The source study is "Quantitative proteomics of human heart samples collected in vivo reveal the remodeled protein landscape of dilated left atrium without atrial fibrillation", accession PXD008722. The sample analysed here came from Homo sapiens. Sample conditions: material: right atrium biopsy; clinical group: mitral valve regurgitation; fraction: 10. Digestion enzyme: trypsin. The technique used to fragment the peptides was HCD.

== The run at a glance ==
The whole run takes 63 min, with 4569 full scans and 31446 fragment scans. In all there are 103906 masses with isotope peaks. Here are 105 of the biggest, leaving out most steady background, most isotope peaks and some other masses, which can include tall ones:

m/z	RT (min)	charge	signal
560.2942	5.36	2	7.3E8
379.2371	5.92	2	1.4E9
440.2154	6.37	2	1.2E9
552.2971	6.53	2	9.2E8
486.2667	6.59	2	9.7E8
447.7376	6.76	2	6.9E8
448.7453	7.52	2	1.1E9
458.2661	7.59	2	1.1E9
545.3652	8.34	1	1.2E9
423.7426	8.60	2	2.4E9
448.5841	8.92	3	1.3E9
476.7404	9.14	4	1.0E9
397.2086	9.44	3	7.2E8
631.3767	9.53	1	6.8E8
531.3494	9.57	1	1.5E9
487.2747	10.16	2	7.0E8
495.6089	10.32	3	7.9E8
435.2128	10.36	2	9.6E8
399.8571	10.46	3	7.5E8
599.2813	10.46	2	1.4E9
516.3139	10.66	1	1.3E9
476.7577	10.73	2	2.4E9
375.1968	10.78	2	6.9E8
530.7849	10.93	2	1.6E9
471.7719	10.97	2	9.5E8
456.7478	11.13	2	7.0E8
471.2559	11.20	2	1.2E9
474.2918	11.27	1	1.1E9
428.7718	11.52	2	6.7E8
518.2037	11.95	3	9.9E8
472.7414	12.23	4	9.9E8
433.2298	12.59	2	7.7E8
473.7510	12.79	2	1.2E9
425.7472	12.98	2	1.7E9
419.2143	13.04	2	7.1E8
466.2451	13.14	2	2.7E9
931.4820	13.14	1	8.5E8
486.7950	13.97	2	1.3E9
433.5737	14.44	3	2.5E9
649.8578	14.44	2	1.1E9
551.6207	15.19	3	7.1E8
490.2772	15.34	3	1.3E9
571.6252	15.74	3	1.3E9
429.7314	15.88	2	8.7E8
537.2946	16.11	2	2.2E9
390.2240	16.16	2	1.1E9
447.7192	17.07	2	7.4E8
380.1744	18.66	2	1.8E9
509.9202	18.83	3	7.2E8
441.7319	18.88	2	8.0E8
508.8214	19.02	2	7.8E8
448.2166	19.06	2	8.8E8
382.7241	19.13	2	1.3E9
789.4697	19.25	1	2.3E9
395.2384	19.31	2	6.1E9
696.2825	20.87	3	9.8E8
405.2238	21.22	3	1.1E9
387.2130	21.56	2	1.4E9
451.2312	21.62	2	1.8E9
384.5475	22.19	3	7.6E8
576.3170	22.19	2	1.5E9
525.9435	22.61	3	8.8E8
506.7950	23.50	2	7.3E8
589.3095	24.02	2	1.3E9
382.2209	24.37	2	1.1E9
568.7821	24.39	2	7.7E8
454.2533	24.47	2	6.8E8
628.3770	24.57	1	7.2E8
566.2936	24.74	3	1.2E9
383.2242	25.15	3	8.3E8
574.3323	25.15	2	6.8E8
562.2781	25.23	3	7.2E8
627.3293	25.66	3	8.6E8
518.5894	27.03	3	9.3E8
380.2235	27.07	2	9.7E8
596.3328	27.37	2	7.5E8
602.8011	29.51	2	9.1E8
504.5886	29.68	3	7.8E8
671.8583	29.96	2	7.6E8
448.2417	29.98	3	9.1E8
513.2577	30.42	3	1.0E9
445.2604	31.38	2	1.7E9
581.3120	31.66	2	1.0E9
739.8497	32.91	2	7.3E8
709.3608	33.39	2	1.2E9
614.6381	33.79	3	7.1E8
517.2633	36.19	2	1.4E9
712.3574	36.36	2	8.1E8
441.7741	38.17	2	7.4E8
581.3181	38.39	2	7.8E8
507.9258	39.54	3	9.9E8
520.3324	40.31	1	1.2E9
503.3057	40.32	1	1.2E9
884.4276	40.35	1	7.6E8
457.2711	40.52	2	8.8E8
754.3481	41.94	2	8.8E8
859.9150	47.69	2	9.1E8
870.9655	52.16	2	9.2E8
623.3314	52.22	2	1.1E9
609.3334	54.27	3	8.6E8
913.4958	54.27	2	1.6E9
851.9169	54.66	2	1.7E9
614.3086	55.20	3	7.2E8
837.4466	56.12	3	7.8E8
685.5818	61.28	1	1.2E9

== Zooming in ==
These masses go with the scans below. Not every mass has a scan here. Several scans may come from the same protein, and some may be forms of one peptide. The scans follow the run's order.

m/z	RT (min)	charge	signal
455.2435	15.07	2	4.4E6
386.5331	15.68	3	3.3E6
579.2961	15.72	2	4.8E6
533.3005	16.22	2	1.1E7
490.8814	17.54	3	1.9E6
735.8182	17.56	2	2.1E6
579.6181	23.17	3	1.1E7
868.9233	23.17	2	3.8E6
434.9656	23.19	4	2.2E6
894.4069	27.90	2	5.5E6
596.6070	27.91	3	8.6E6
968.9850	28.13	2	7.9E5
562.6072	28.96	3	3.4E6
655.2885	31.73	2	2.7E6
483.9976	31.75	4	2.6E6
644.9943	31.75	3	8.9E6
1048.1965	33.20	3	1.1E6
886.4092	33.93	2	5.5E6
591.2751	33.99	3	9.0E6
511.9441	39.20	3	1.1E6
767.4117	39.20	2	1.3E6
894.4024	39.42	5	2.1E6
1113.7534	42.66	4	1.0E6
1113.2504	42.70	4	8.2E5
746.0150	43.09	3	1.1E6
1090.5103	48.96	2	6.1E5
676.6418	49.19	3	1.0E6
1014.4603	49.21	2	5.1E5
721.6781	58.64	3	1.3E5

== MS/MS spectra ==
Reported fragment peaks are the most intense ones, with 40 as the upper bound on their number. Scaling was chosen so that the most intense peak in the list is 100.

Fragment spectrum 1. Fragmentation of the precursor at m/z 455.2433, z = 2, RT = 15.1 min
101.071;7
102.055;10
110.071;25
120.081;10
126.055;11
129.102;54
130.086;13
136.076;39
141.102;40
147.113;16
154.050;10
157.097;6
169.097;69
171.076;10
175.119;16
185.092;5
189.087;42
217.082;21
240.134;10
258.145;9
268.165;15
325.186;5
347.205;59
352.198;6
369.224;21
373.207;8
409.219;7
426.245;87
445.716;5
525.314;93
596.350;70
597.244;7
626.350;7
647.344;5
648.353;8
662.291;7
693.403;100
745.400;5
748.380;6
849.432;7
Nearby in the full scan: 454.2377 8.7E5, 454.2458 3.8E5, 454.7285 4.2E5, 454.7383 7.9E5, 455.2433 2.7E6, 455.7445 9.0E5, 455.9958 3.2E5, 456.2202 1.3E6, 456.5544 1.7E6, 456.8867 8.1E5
Possible identities:
1. SEPAVGPPR, 0.99
Fragment annotation: 175.12: y1+; 369.22: y3+; 426.25: y4+; 525.31: y5+; 596.35: y6+; 693.40: y7+; 347.21: y7++; 217.08: b2+; 352.20: y3-NH3+; 409.22: y4-NH3+; 189.09: a2+; 129.10: VG-CO internal; 141.10: PA-CO internal; 157.10: VG internal; 169.10: PA internal; 268.17: PAV internal; 325.19: PAVG internal; 102.06: imm. E

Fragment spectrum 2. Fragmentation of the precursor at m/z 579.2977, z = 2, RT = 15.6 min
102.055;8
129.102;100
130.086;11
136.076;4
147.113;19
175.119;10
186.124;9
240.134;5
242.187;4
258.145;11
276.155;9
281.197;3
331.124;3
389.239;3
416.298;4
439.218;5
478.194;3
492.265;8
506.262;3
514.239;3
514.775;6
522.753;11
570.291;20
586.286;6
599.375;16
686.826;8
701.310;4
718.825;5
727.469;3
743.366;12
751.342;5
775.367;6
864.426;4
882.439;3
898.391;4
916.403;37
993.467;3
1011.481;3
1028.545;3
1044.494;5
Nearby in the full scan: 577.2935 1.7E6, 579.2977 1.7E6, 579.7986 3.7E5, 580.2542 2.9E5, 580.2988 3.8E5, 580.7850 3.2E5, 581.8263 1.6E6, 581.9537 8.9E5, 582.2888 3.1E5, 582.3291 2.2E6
Possible identities:
1. IKSQDFYEK, 0.99
Fragment annotation: 147.11: y1+; 276.16: y2+; 439.22: y3+; 586.29: y4+; 701.31: y5+; 916.40: y7+; 1044.49: y8+; 522.75: y8++; 242.19: b2+; 882.44: b7+; 1011.48: b8+; 129.10: y1-H2O+; 130.09: y1-NH3+; 258.15: y2-H2O+; 898.39: y7-H2O+; 514.24: y8-NH3++; 864.43: b7-H2O+; 993.47: b8-H2O+; 570.29: parent-H2O++; 331.12: SQD internal; 478.19: SQDF internal; 102.06: imm. E; 136.08: imm. Y

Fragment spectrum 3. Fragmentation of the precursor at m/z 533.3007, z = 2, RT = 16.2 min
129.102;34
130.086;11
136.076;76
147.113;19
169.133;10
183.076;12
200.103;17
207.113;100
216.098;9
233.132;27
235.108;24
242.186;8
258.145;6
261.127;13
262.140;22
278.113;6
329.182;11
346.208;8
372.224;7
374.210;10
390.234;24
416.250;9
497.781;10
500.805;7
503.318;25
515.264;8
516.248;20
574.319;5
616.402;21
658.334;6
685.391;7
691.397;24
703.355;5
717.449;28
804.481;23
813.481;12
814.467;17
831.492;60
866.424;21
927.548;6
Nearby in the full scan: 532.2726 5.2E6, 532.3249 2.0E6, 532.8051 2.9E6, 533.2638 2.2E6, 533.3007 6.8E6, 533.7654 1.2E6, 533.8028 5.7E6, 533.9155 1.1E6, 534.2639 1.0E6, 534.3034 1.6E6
Possible identities:
1. AYNTLIKDK, 0.99
Fragment annotation: 147.11: y1+; 262.14: y2+; 390.23: y3+; 503.32: y4+; 616.40: y5+; 717.45: y6+; 831.49: y7+; 416.25: y7++; 497.78: y8++; 235.11: b2+; 129.10: y1-H2O+; 130.09: y1-NH3+; 372.22: y3-H2O+; 813.48: y7-H2O+; 814.47: y7-NH3+; 207.11: a2+; 216.10: NT internal; 242.19: IK internal; 278.11: YN internal; 329.18: NTL internal; 136.08: imm. Y

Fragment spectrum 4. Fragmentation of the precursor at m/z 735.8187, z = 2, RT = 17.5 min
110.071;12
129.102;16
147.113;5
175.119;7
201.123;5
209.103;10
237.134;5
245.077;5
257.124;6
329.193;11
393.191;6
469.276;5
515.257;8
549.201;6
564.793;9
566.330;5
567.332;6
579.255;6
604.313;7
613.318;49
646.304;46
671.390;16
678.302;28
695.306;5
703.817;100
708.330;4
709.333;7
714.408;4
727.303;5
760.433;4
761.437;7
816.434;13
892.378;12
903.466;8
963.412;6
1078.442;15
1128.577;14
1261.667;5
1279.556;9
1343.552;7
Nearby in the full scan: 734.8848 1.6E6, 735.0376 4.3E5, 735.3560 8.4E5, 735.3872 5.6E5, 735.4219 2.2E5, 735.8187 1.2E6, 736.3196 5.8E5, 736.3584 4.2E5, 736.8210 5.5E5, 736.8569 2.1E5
Possible identities:
1. DIRDYNDADM(+15.99)AR, 0.90
Fragment annotation: 175.12: y1+; 393.19: y3+; 579.26: y5+; 678.30: y11++; 892.38: b7+; 963.41: b8+; 1078.44: b9+; 329.19: y3-CH4SO+; 515.26: y5-CH4SO+; 646.30: y11-CH4SO++; 201.12: a2+; 703.82: parent-CH4SO++; 727.30: parent-NH3++
Probable co-eluting peptide: HAQEELPPPPPQK, charge 2, m/z 734.38; its peaks: 147.11: y1+; 209.10: b2+; 469.28: y4+; 566.33: y5+; 708.33: b6+; 760.43: y7+

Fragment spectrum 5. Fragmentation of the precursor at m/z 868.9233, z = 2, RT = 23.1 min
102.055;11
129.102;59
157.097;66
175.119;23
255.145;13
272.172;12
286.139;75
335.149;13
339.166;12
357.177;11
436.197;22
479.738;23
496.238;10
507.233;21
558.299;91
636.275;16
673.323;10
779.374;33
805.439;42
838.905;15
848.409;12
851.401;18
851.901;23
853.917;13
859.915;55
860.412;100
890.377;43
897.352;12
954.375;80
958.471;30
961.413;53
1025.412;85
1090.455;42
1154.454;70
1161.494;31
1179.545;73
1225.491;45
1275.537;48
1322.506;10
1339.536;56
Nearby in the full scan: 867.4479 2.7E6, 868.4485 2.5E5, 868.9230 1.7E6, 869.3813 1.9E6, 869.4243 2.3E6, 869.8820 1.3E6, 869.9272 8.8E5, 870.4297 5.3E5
Possible identities:
1. KMGSIFDREDQASPR, 0.90
Fragment annotation: 175.12: y1+; 272.17: y2+; 558.30: y5+; 673.32: y6+; 958.47: y8+; 479.74: y8++; 779.37: b7+; 1179.55: b10+; 255.15: y2-NH3+; 859.92: parent-H2O++; 860.41: parent-NH3++; 102.06: imm. E
Probable co-eluting peptide: GVEINAEAGNM(+15.99)EATC(+57.02)R, charge 2, m/z 869.38; its peaks: 157.10: b2+; 286.14: b3+; 335.15: y2+; 436.20: y3+; 507.23: y4+; 636.28: y5+; 897.35: y7+; 954.38: y8+; 1025.41: y9+; 1154.45: y10+; 1225.49: y11+; 1339.54: y12+

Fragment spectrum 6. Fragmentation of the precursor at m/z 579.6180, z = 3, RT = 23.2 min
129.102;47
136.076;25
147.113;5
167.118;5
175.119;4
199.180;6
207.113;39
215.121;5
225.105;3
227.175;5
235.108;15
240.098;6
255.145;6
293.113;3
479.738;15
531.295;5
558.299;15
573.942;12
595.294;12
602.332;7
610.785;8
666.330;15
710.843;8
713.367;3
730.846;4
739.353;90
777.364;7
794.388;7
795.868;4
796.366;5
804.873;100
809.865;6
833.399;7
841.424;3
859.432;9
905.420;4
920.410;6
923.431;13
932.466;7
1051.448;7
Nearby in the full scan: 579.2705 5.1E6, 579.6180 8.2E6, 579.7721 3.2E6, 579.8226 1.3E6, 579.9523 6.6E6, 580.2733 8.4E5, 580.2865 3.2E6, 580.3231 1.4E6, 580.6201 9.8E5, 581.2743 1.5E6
Same neutral mass as scan 5, at another charge and at about the same time. Recurring here: scan 5's y1+, y5+ and y8++.
Possible identities:
1. KMGSIFDREDQASPR, 0.99
Fragment annotation: 175.12: y1+; 558.30: y5+; 479.74: y8++; 610.79: y10++; 710.84: y12++; 739.35: y13++; 804.87: y14++; 255.15: y2-NH3+; 207.11: y4-NH3++; 730.85: y13-NH3++; 795.87: y14-H2O++; 796.37: y14-NH3++; 573.94: parent-NH3+++

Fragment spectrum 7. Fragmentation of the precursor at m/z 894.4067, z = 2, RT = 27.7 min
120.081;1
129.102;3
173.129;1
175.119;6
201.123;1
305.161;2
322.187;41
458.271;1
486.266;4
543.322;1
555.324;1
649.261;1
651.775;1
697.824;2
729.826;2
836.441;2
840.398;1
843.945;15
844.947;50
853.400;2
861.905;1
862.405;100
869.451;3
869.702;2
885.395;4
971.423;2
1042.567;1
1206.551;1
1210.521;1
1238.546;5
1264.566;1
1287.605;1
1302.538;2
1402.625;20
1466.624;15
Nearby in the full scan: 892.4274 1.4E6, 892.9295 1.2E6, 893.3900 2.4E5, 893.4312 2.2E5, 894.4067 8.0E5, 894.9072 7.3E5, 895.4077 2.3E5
Possible identities:
1. SLERPM(+15.99)SSASMASDFR, 0.85
Fragment annotation: 175.12: y1+; 322.19: y2+; 971.42: y9+; 1302.54: y12+; 651.78: y12++; 729.83: y13++; 201.12: b2+; 486.27: b4+; 1264.57: b12+; 1466.62: b14+; 305.16: y2-NH3+; 1238.55: y12-CH4SO+; 697.82: y13-CH4SO++; 1287.61: b13-CH4SO+; 1402.63: b14-CH4SO+; 173.13: a2+; 458.27: a4+; 862.41: parent-CH4SO++; 885.40: parent-H2O++; 120.08: imm. F

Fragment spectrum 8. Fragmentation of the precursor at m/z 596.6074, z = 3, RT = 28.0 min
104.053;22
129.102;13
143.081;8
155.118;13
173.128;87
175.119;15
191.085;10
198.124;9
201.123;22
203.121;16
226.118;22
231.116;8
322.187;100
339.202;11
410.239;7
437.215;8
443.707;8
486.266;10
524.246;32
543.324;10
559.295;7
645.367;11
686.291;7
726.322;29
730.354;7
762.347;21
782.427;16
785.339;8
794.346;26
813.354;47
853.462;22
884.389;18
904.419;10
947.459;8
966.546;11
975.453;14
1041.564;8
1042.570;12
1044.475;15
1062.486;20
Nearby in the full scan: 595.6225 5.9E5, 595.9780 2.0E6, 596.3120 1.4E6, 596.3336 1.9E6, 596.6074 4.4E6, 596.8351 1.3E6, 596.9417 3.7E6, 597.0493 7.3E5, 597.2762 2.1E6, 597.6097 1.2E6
The same neutral mass as scan 7, in a different charge state and at about the same time. Recurring here: that scan's b2+, b4+, y1+ and y2+.
Possible identities:
1. SLERPM(+15.99)SSASMASDFR, 0.99
Fragment annotation: 175.12: y1+; 322.19: y2+; 437.22: y3+; 524.25: y4+; 726.32: y6+; 813.35: y7+; 884.39: y8+; 794.35: y14++; 201.12: b2+; 486.27: b4+; 730.35: b6+; 904.42: b8+; 975.45: b9+; 1062.49: b10+; 762.35: y14-CH4SO++; 785.34: y14-H2O++; 443.71: b8-H2O++; 1044.48: b10-H2O+; 173.13: a2+; 947.46: a9+; 104.05: imm. M

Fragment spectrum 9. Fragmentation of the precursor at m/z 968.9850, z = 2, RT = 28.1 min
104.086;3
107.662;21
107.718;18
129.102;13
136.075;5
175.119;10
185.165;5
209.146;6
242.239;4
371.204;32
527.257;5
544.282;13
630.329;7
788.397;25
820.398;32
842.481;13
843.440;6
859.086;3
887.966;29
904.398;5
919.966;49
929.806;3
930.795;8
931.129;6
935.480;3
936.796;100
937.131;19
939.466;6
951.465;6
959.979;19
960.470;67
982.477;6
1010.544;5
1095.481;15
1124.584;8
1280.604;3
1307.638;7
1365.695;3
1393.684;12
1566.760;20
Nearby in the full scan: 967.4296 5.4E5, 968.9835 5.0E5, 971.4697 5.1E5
Possible identities:
1. RVDQNW(+3.99)YEGKIPGTNR, 0.40
Fragment annotation: 175.12: y1+; 544.28: y5+; 842.48: y8+; 1566.76: y13+; 371.20: b3+; 1095.48: b8+; 1280.60: b10+; 1393.68: b11+; 527.26: y5-NH3+; 1307.64: y11-NH3+; 1365.70: a11+; 959.98: parent-H2O++; 960.47: parent-NH3++; 136.08: imm. Y

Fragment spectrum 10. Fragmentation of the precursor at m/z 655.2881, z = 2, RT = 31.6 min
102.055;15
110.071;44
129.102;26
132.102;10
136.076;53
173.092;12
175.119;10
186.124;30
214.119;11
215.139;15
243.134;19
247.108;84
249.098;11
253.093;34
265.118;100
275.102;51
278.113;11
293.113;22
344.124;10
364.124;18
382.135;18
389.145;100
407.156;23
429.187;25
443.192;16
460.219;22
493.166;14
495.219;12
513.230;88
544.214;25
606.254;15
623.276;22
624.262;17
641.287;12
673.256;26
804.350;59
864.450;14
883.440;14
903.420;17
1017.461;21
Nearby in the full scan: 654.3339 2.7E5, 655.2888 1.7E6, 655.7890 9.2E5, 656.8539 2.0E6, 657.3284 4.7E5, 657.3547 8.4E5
Possible identities:
1. EYNVYQHDEL, 0.98
Fragment annotation: 132.10: y1+; 513.23: y4+; 641.29: y5+; 804.35: y6+; 903.42: y7+; 1017.46: y8+; 293.11: b2+; 407.16: b3+; 243.13: y2-H2O+; 495.22: y4-H2O+; 623.28: y5-H2O+; 624.26: y5-NH3+; 275.10: b2-H2O+; 389.15: b3-H2O+; 102.06: a1+; 265.12: a2+; 186.12: NV-CO internal; 214.12: NV internal; 253.09: HD internal; 278.11: YN internal; 364.12: HDE-H2O internal; 382.14: HDE internal; 429.19: YQH internal; 544.21: YQHD internal; 110.07: imm. H; 136.08: imm. Y

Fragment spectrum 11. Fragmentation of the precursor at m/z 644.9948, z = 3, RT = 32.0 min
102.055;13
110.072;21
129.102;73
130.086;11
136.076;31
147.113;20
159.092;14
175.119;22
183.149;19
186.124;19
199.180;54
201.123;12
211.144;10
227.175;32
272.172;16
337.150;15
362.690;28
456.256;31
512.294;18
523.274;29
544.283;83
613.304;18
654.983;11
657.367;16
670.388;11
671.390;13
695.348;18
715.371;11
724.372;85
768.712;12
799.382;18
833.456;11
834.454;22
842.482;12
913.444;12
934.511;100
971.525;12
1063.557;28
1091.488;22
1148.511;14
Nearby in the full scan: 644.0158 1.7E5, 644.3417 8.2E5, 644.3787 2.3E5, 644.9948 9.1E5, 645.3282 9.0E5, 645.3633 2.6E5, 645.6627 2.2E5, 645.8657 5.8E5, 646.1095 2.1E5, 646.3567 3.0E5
Possible identities:
1. RVDQNWYEGKIPGTNR, 0.99
Fragment annotation: 175.12: y1+; 544.28: y5+; 657.37: y6+; 842.48: y8+; 971.53: y9+; 613.30: b5+; 799.38: b6+; 1091.49: b8+; 1148.51: b9+; 695.35: b11++; 102.06: imm. E; 136.08: imm. Y; 159.09: imm. W

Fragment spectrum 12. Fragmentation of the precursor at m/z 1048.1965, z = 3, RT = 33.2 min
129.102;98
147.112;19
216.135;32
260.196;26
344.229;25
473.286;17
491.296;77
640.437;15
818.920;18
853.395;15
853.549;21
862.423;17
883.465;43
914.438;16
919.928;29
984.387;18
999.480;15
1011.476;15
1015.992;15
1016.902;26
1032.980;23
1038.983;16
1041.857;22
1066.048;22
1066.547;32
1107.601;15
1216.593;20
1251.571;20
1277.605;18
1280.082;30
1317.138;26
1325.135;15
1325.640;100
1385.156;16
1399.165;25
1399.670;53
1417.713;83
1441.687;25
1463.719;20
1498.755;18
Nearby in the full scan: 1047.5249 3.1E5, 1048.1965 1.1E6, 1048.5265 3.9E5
Possible identities: no reliable match

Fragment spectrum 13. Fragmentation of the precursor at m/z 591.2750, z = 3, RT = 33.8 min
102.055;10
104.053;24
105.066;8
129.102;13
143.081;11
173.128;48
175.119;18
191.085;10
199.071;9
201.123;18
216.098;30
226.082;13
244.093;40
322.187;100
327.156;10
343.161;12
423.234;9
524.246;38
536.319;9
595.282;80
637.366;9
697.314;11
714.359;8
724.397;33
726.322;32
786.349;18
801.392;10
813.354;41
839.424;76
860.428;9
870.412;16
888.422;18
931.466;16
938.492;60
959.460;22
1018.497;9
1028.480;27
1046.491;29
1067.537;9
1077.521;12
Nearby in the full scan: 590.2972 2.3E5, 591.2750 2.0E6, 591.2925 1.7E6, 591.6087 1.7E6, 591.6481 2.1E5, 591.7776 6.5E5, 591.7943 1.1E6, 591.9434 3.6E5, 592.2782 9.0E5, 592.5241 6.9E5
Compared with scan 7, the neutral mass is about 16.00 Da lighter. Recurring here: scan 7's b2+, y1+ and y2+.
Possible identities:
1. SLERPMSSASMASDFR, 0.99
Fragment annotation: 175.12: y1+; 322.19: y2+; 524.25: y4+; 595.28: y5+; 726.32: y6+; 813.35: y7+; 786.35: y14++; 201.12: b2+; 714.36: b6+; 801.39: b7+; 888.42: b8+; 959.46: b9+; 1046.49: b10+; 870.41: b8-H2O+; 1028.48: b10-H2O+; 173.13: a2+; 860.43: a8+; 931.47: a9+; 1018.50: a10+; 102.06: imm. E; 104.05: imm. M
Probable co-eluting peptide: NEVDSTLTFR, charge 2, m/z 591.29; its peaks: 244.09: b2+; 343.16: b3+; 423.23: y3+; 536.32: y4+; 637.37: y5+; 724.40: y6+; 839.42: y7+; 938.49: y8+; 1067.54: y9+

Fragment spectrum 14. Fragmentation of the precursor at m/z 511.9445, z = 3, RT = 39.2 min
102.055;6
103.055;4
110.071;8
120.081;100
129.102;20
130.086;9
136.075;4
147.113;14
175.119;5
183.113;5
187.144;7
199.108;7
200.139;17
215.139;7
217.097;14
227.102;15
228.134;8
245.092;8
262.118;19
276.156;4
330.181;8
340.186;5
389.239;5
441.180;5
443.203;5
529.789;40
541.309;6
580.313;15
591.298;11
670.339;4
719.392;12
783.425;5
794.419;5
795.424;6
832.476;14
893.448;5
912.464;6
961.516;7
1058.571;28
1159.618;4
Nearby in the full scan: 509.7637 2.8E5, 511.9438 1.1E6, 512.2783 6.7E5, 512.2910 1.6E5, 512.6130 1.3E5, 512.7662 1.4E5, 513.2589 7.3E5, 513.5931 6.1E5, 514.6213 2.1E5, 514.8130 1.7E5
Possible identities:
1. FNITPEIKSDIEK, 0.99
Fragment annotation: 147.11: y1+; 276.16: y2+; 389.24: y3+; 591.30: y5+; 719.39: y6+; 832.48: y7+; 961.52: y8+; 1058.57: y9+; 529.79: y9++; 1159.62: y10+; 580.31: y10++; 262.12: b2+; 129.10: y1-H2O+; 130.09: y1-NH3+; 245.09: b2-NH3+; 187.14: IT-CO internal; 199.11: TP internal; 200.14: NI-CO internal; 215.14: IT internal; 227.10: PE internal; 228.13: NI internal; 340.19: PEI internal; 670.34: PEIKSD internal; 102.06: imm. E; 120.08: imm. F

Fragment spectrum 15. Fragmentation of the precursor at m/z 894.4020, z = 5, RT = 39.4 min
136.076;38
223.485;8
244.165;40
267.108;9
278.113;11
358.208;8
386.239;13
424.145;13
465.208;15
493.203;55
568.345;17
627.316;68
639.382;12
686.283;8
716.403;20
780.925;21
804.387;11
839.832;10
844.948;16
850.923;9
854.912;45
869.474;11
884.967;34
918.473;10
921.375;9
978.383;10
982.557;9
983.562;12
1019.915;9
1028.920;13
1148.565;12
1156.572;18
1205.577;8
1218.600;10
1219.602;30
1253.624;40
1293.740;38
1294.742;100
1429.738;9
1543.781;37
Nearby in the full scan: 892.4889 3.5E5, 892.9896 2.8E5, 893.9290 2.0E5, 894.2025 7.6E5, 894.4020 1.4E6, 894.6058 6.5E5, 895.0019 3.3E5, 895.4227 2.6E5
Possible identities:
1. QIHM(+15.99)VHKPDDDTDMYN(+0.98)TPYTYNAGLYNPPYSAQSHPAAK, 0.30
2. Q(+0.98)IHM(+15.99)VHKPDDDTDMYNTPYTYNAGLYNPPYSAQSHPAAK, 0.05
3. QIHM(+15.99)VHKPDDDTDMYNTPYTYN(+0.98)AGLYNPPYSAQSHPAAK, 0.05
Fragment annotation, taking the likeliest candidate: 386.24: y4+; 1156.57: y11+; 1253.62: y12+; 627.32: y12++; 850.92: y16++; 1205.58: y22++; 136.08: imm. Y

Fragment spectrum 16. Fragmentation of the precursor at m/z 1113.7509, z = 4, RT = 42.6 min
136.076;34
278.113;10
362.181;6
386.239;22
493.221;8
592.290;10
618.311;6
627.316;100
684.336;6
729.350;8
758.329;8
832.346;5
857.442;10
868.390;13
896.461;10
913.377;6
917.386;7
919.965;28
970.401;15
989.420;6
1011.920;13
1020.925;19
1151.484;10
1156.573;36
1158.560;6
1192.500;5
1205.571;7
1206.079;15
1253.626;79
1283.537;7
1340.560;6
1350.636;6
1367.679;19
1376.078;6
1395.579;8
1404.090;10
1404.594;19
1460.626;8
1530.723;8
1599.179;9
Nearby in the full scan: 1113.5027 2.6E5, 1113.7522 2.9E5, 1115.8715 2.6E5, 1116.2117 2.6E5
Possible identities:
1. QIHMVHKPDDDTDMYNTPYTYN(+0.98)AGLYNPPYSAQSHPAAK, 0.20
2. Q(+0.98)IHMVHKPDDDTDMYNTPYTYNAGLYNPPYSAQSHPAAK, 0.15
3. QIHMVHKPDDDTDMYN(+0.98)TPYTYNAGLYNPPYSAQSHPAAK, 0.10
4. QIHMVHKPDDDTDMYNTPYTYNAGLYNPPYSAQSHPAAK selected as M+1, 0.05
Fragment annotation, taking the likeliest candidate: 386.24: y4+; 896.46: y9+; 1156.57: y11+; 1253.63: y12+; 627.32: y12++; 1367.68: y13+; 684.34: y13++; 1530.72: y14+; 1206.08: y22++; 1151.48: b19++; 1283.54: b21++; 618.31: y12-H2O++; 1350.64: y13-NH3+; 362.18: b3-NH3+; 493.22: b4-NH3+; 592.29: b5-NH3+; 729.35: b6-NH3+; 857.44: b7-NH3+; 758.33: b13-NH3++; 278.11: YN internal; 136.08: imm. Y

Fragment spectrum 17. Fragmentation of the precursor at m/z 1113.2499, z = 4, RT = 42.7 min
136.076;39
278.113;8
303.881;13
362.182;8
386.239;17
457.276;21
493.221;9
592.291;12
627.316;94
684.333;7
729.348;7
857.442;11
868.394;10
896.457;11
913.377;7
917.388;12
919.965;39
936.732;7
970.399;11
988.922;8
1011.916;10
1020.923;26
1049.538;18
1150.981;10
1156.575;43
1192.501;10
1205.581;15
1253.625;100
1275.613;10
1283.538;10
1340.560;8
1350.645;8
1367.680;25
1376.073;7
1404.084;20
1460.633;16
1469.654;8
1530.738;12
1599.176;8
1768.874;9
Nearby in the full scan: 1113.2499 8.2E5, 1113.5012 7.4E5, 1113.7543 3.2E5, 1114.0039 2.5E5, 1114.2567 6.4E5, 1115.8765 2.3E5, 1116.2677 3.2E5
Possible identities:
1. (-17.03)-QIHMVHKPDDDTDM(+15.99)YNTPYTYNAGLYNPPYSAQSHPAAK, 0.90
Fragment annotation: 386.24: y4+; 896.46: y9+; 1156.58: y11+; 1253.63: y12+; 627.32: y12++; 1367.68: y13+; 684.33: y13++; 1530.74: y14+; 1205.58: y22++; 362.18: b3+; 493.22: b4+; 592.29: b5+; 729.35: b6+; 857.44: b7+; 913.38: b15++; 970.40: b16++; 1020.92: b17++; 1150.98: b19++; 917.39: b23+++; 1404.08: b24++; 1460.63: b25++; 1599.18: b27++; 1350.65: y13-NH3+; 1011.92: b17-H2O++; 1192.50: b20-H2O++; 278.11: YN internal; 136.08: imm. Y

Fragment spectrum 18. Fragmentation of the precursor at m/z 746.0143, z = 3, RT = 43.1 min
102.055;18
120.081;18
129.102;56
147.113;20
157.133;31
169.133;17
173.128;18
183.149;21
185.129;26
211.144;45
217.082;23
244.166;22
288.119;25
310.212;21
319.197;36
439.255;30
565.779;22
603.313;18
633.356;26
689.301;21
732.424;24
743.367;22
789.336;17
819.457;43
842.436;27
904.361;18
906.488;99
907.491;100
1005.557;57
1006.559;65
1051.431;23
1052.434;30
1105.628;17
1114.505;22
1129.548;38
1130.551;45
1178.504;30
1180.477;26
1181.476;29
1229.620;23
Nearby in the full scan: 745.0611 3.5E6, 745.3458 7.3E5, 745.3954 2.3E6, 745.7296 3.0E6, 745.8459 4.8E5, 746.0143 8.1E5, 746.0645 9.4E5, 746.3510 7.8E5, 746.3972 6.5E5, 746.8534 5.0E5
Possible identities:
1. LASIDEKNWPSDEM(+15.99)PDFPK selected as M+1, 0.80
Fragment annotation: 147.11: y1+; 244.17: y2+; 603.31: y5+; 1178.50: y10+; 185.13: b2+; 129.10: y1-H2O+; 1114.51: y10-CH4SO+; 157.13: a2+; 102.06: imm. E; 120.08: imm. F

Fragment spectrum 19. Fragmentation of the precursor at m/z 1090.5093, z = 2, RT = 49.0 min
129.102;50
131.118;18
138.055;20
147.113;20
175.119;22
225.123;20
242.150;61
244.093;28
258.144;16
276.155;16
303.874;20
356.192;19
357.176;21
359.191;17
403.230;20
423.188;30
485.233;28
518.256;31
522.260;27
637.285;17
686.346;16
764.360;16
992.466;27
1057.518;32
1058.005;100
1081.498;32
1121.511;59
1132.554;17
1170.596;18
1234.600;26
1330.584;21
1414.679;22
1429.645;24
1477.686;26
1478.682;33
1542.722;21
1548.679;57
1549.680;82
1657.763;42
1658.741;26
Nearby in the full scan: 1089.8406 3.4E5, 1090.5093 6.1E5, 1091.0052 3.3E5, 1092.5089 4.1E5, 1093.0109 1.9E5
Possible identities:
1. NEDELELRESDVIDVM(+15.99)EK selected as M+1, 0.90
Fragment annotation: 147.11: y1+; 276.16: y2+; 423.19: y3+; 522.26: y4+; 637.29: y5+; 244.09: b2+; 1330.58: b11+; 1429.65: b12+; 1542.72: b13+; 1657.76: b14+; 129.10: y1-H2O+; 258.14: y2-H2O+; 359.19: y3-CH4SO+; 1058.01: parent-CH4SO++; 1081.50: parent-NH3++

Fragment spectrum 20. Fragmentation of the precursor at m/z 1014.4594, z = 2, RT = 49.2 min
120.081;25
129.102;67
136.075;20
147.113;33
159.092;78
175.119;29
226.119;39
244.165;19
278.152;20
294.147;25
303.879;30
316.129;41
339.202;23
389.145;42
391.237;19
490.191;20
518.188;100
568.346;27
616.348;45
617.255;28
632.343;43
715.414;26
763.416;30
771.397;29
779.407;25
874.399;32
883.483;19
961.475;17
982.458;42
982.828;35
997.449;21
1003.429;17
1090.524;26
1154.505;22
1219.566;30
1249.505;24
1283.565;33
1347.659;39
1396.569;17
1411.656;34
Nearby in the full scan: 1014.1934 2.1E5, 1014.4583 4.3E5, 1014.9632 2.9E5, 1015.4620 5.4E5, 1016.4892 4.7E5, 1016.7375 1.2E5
Possible identities:
1. SDWEVKEEMDFPQLM(+15.99)K, 0.90
2. SDWEVKEEM(+15.99)DFPQLMK, 0.05
Fragment annotation, taking the likeliest candidate: 147.11: y1+; 294.15: y2+; 632.34: y5+; 779.41: y6+; 1283.57: y10+; 1411.66: y11+; 389.15: b3+; 518.19: b4+; 617.26: b5+; 874.40: b7+; 1003.43: b8+; 1249.51: b10+; 1396.57: b11+; 129.10: y1-H2O+; 568.35: y5-CH4SO+; 715.41: y6-CH4SO+; 961.48: y8-CH4SO+; 1090.52: y9-CH4SO+; 1219.57: y10-CH4SO+; 1347.66: y11-CH4SO+; 490.19: a4+; 982.46: parent-CH4SO++; 226.12: PQ internal; 316.13: WE internal; 339.20: PQL internal; 120.08: imm. F; 159.09: imm. W

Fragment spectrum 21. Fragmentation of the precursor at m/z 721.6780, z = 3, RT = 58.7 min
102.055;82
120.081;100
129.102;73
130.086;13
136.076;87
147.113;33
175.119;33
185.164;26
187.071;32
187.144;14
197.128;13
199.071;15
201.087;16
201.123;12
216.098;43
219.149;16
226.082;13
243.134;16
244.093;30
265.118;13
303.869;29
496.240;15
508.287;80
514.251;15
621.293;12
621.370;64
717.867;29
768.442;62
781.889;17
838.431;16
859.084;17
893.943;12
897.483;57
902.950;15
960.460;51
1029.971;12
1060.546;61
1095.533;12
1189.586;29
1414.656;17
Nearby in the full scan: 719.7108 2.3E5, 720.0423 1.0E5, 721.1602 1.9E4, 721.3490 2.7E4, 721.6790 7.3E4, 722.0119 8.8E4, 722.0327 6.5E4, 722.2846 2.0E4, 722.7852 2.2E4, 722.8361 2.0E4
Possible identities:
1. NEDELELRESDVIDVMEK, 0.90
Fragment annotation: 147.11: y1+; 621.29: y5+; 781.89: y13++; 838.43: y14++; 902.95: y15++; 960.46: y16++; 244.09: b2+; 129.10: y1-H2O+; 130.09: y1-NH3+; 893.94: y15-H2O++; 226.08: b2-H2O+; 216.10: a2+; 102.06: imm. E

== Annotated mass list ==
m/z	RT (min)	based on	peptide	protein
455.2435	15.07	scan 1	SEPAVGPPR	SORBS2
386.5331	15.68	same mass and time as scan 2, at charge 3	IKSQDFYEK	NDUFAF2
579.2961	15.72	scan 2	IKSQDFYEK	NDUFAF2
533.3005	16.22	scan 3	AYNTLIKDK	CRAT
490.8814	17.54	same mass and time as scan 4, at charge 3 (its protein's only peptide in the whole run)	DIRDYNDADM(+15.99)AR	MESD (rests on one peptide)
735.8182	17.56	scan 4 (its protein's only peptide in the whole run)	DIRDYNDADM(+15.99)AR	MESD (rests on one peptide)
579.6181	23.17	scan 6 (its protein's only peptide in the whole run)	KMGSIFDREDQASPR	SMTN (rests on one peptide)
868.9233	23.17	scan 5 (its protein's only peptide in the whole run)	KMGSIFDREDQASPR	SMTN (rests on one peptide)
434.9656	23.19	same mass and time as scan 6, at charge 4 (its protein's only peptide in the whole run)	KMGSIFDREDQASPR	SMTN (rests on one peptide)
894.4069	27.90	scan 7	SLERPM(+15.99)SSASMASDFR	SORBS2
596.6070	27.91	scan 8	SLERPM(+15.99)SSASMASDFR	SORBS2
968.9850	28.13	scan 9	RVDQNW(+3.99)YEGKIPGTNR (only a guess)	SORBS2, if the peptide is right
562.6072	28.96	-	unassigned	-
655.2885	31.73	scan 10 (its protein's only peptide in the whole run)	EYNVYQHDEL	FKBP7 (rests on one peptide)
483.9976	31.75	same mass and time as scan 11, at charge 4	RVDQNWYEGKIPGTNR	SORBS2
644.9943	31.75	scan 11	RVDQNWYEGKIPGTNR	SORBS2
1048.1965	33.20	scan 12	unassigned	-
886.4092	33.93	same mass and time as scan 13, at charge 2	SLERPMSSASMASDFR	SORBS2
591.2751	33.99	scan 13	SLERPMSSASMASDFR	SORBS2
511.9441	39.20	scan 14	FNITPEIKSDIEK	CRAT
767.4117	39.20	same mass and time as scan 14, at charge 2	FNITPEIKSDIEK	CRAT
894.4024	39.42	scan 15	QIHM(+15.99)VHKPDDDTDMYN(+0.98)TPYTYNAGLYNPPYSAQSHPAAK (only a guess)	SORBS2, if the peptide is right
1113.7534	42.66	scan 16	QIHMVHKPDDDTDMYNTPYTYN(+0.98)AGLYNPPYSAQSHPAAK (only a guess)	SORBS2, if the peptide is right
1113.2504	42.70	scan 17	(-17.03)-QIHMVHKPDDDTDM(+15.99)YNTPYTYNAGLYNPPYSAQSHPAAK	SORBS2
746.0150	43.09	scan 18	LASIDEKNWPSDEM(+15.99)PDFPK selected as M+1 (uncertain)	ARHGAP1, if the peptide is right
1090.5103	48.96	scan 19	NEDELELRESDVIDVM(+15.99)EK selected as M+1	SORBS2
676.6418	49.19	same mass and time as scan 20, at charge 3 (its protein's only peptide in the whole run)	SDWEVKEEMDFPQLM(+15.99)K (site uncertain)	EIF3D (rests on one peptide)
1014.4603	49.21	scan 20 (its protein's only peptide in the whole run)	SDWEVKEEMDFPQLM(+15.99)K (site uncertain)	EIF3D (rests on one peptide)
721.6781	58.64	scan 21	NEDELELRESDVIDVMEK	SORBS2

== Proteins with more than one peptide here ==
- Scans 1, 7, 8, 11, 13, 17, 19 and 21: 5 peptides of Sorbin and SH3 domain-containing protein 2 (SORBS2, O94875). These scans cover residues 104-142, 239-254, 259-267, 970-985 and 1056-1073 of its 1100 residues. Scans 9, 15 and 16 may belong here too.
- Scans 3 and 14: 2 peptides of Carnitine O-acetyltransferase (CRAT, P43155). These scans cover residues 262-270 and 383-395 of its 626 residues.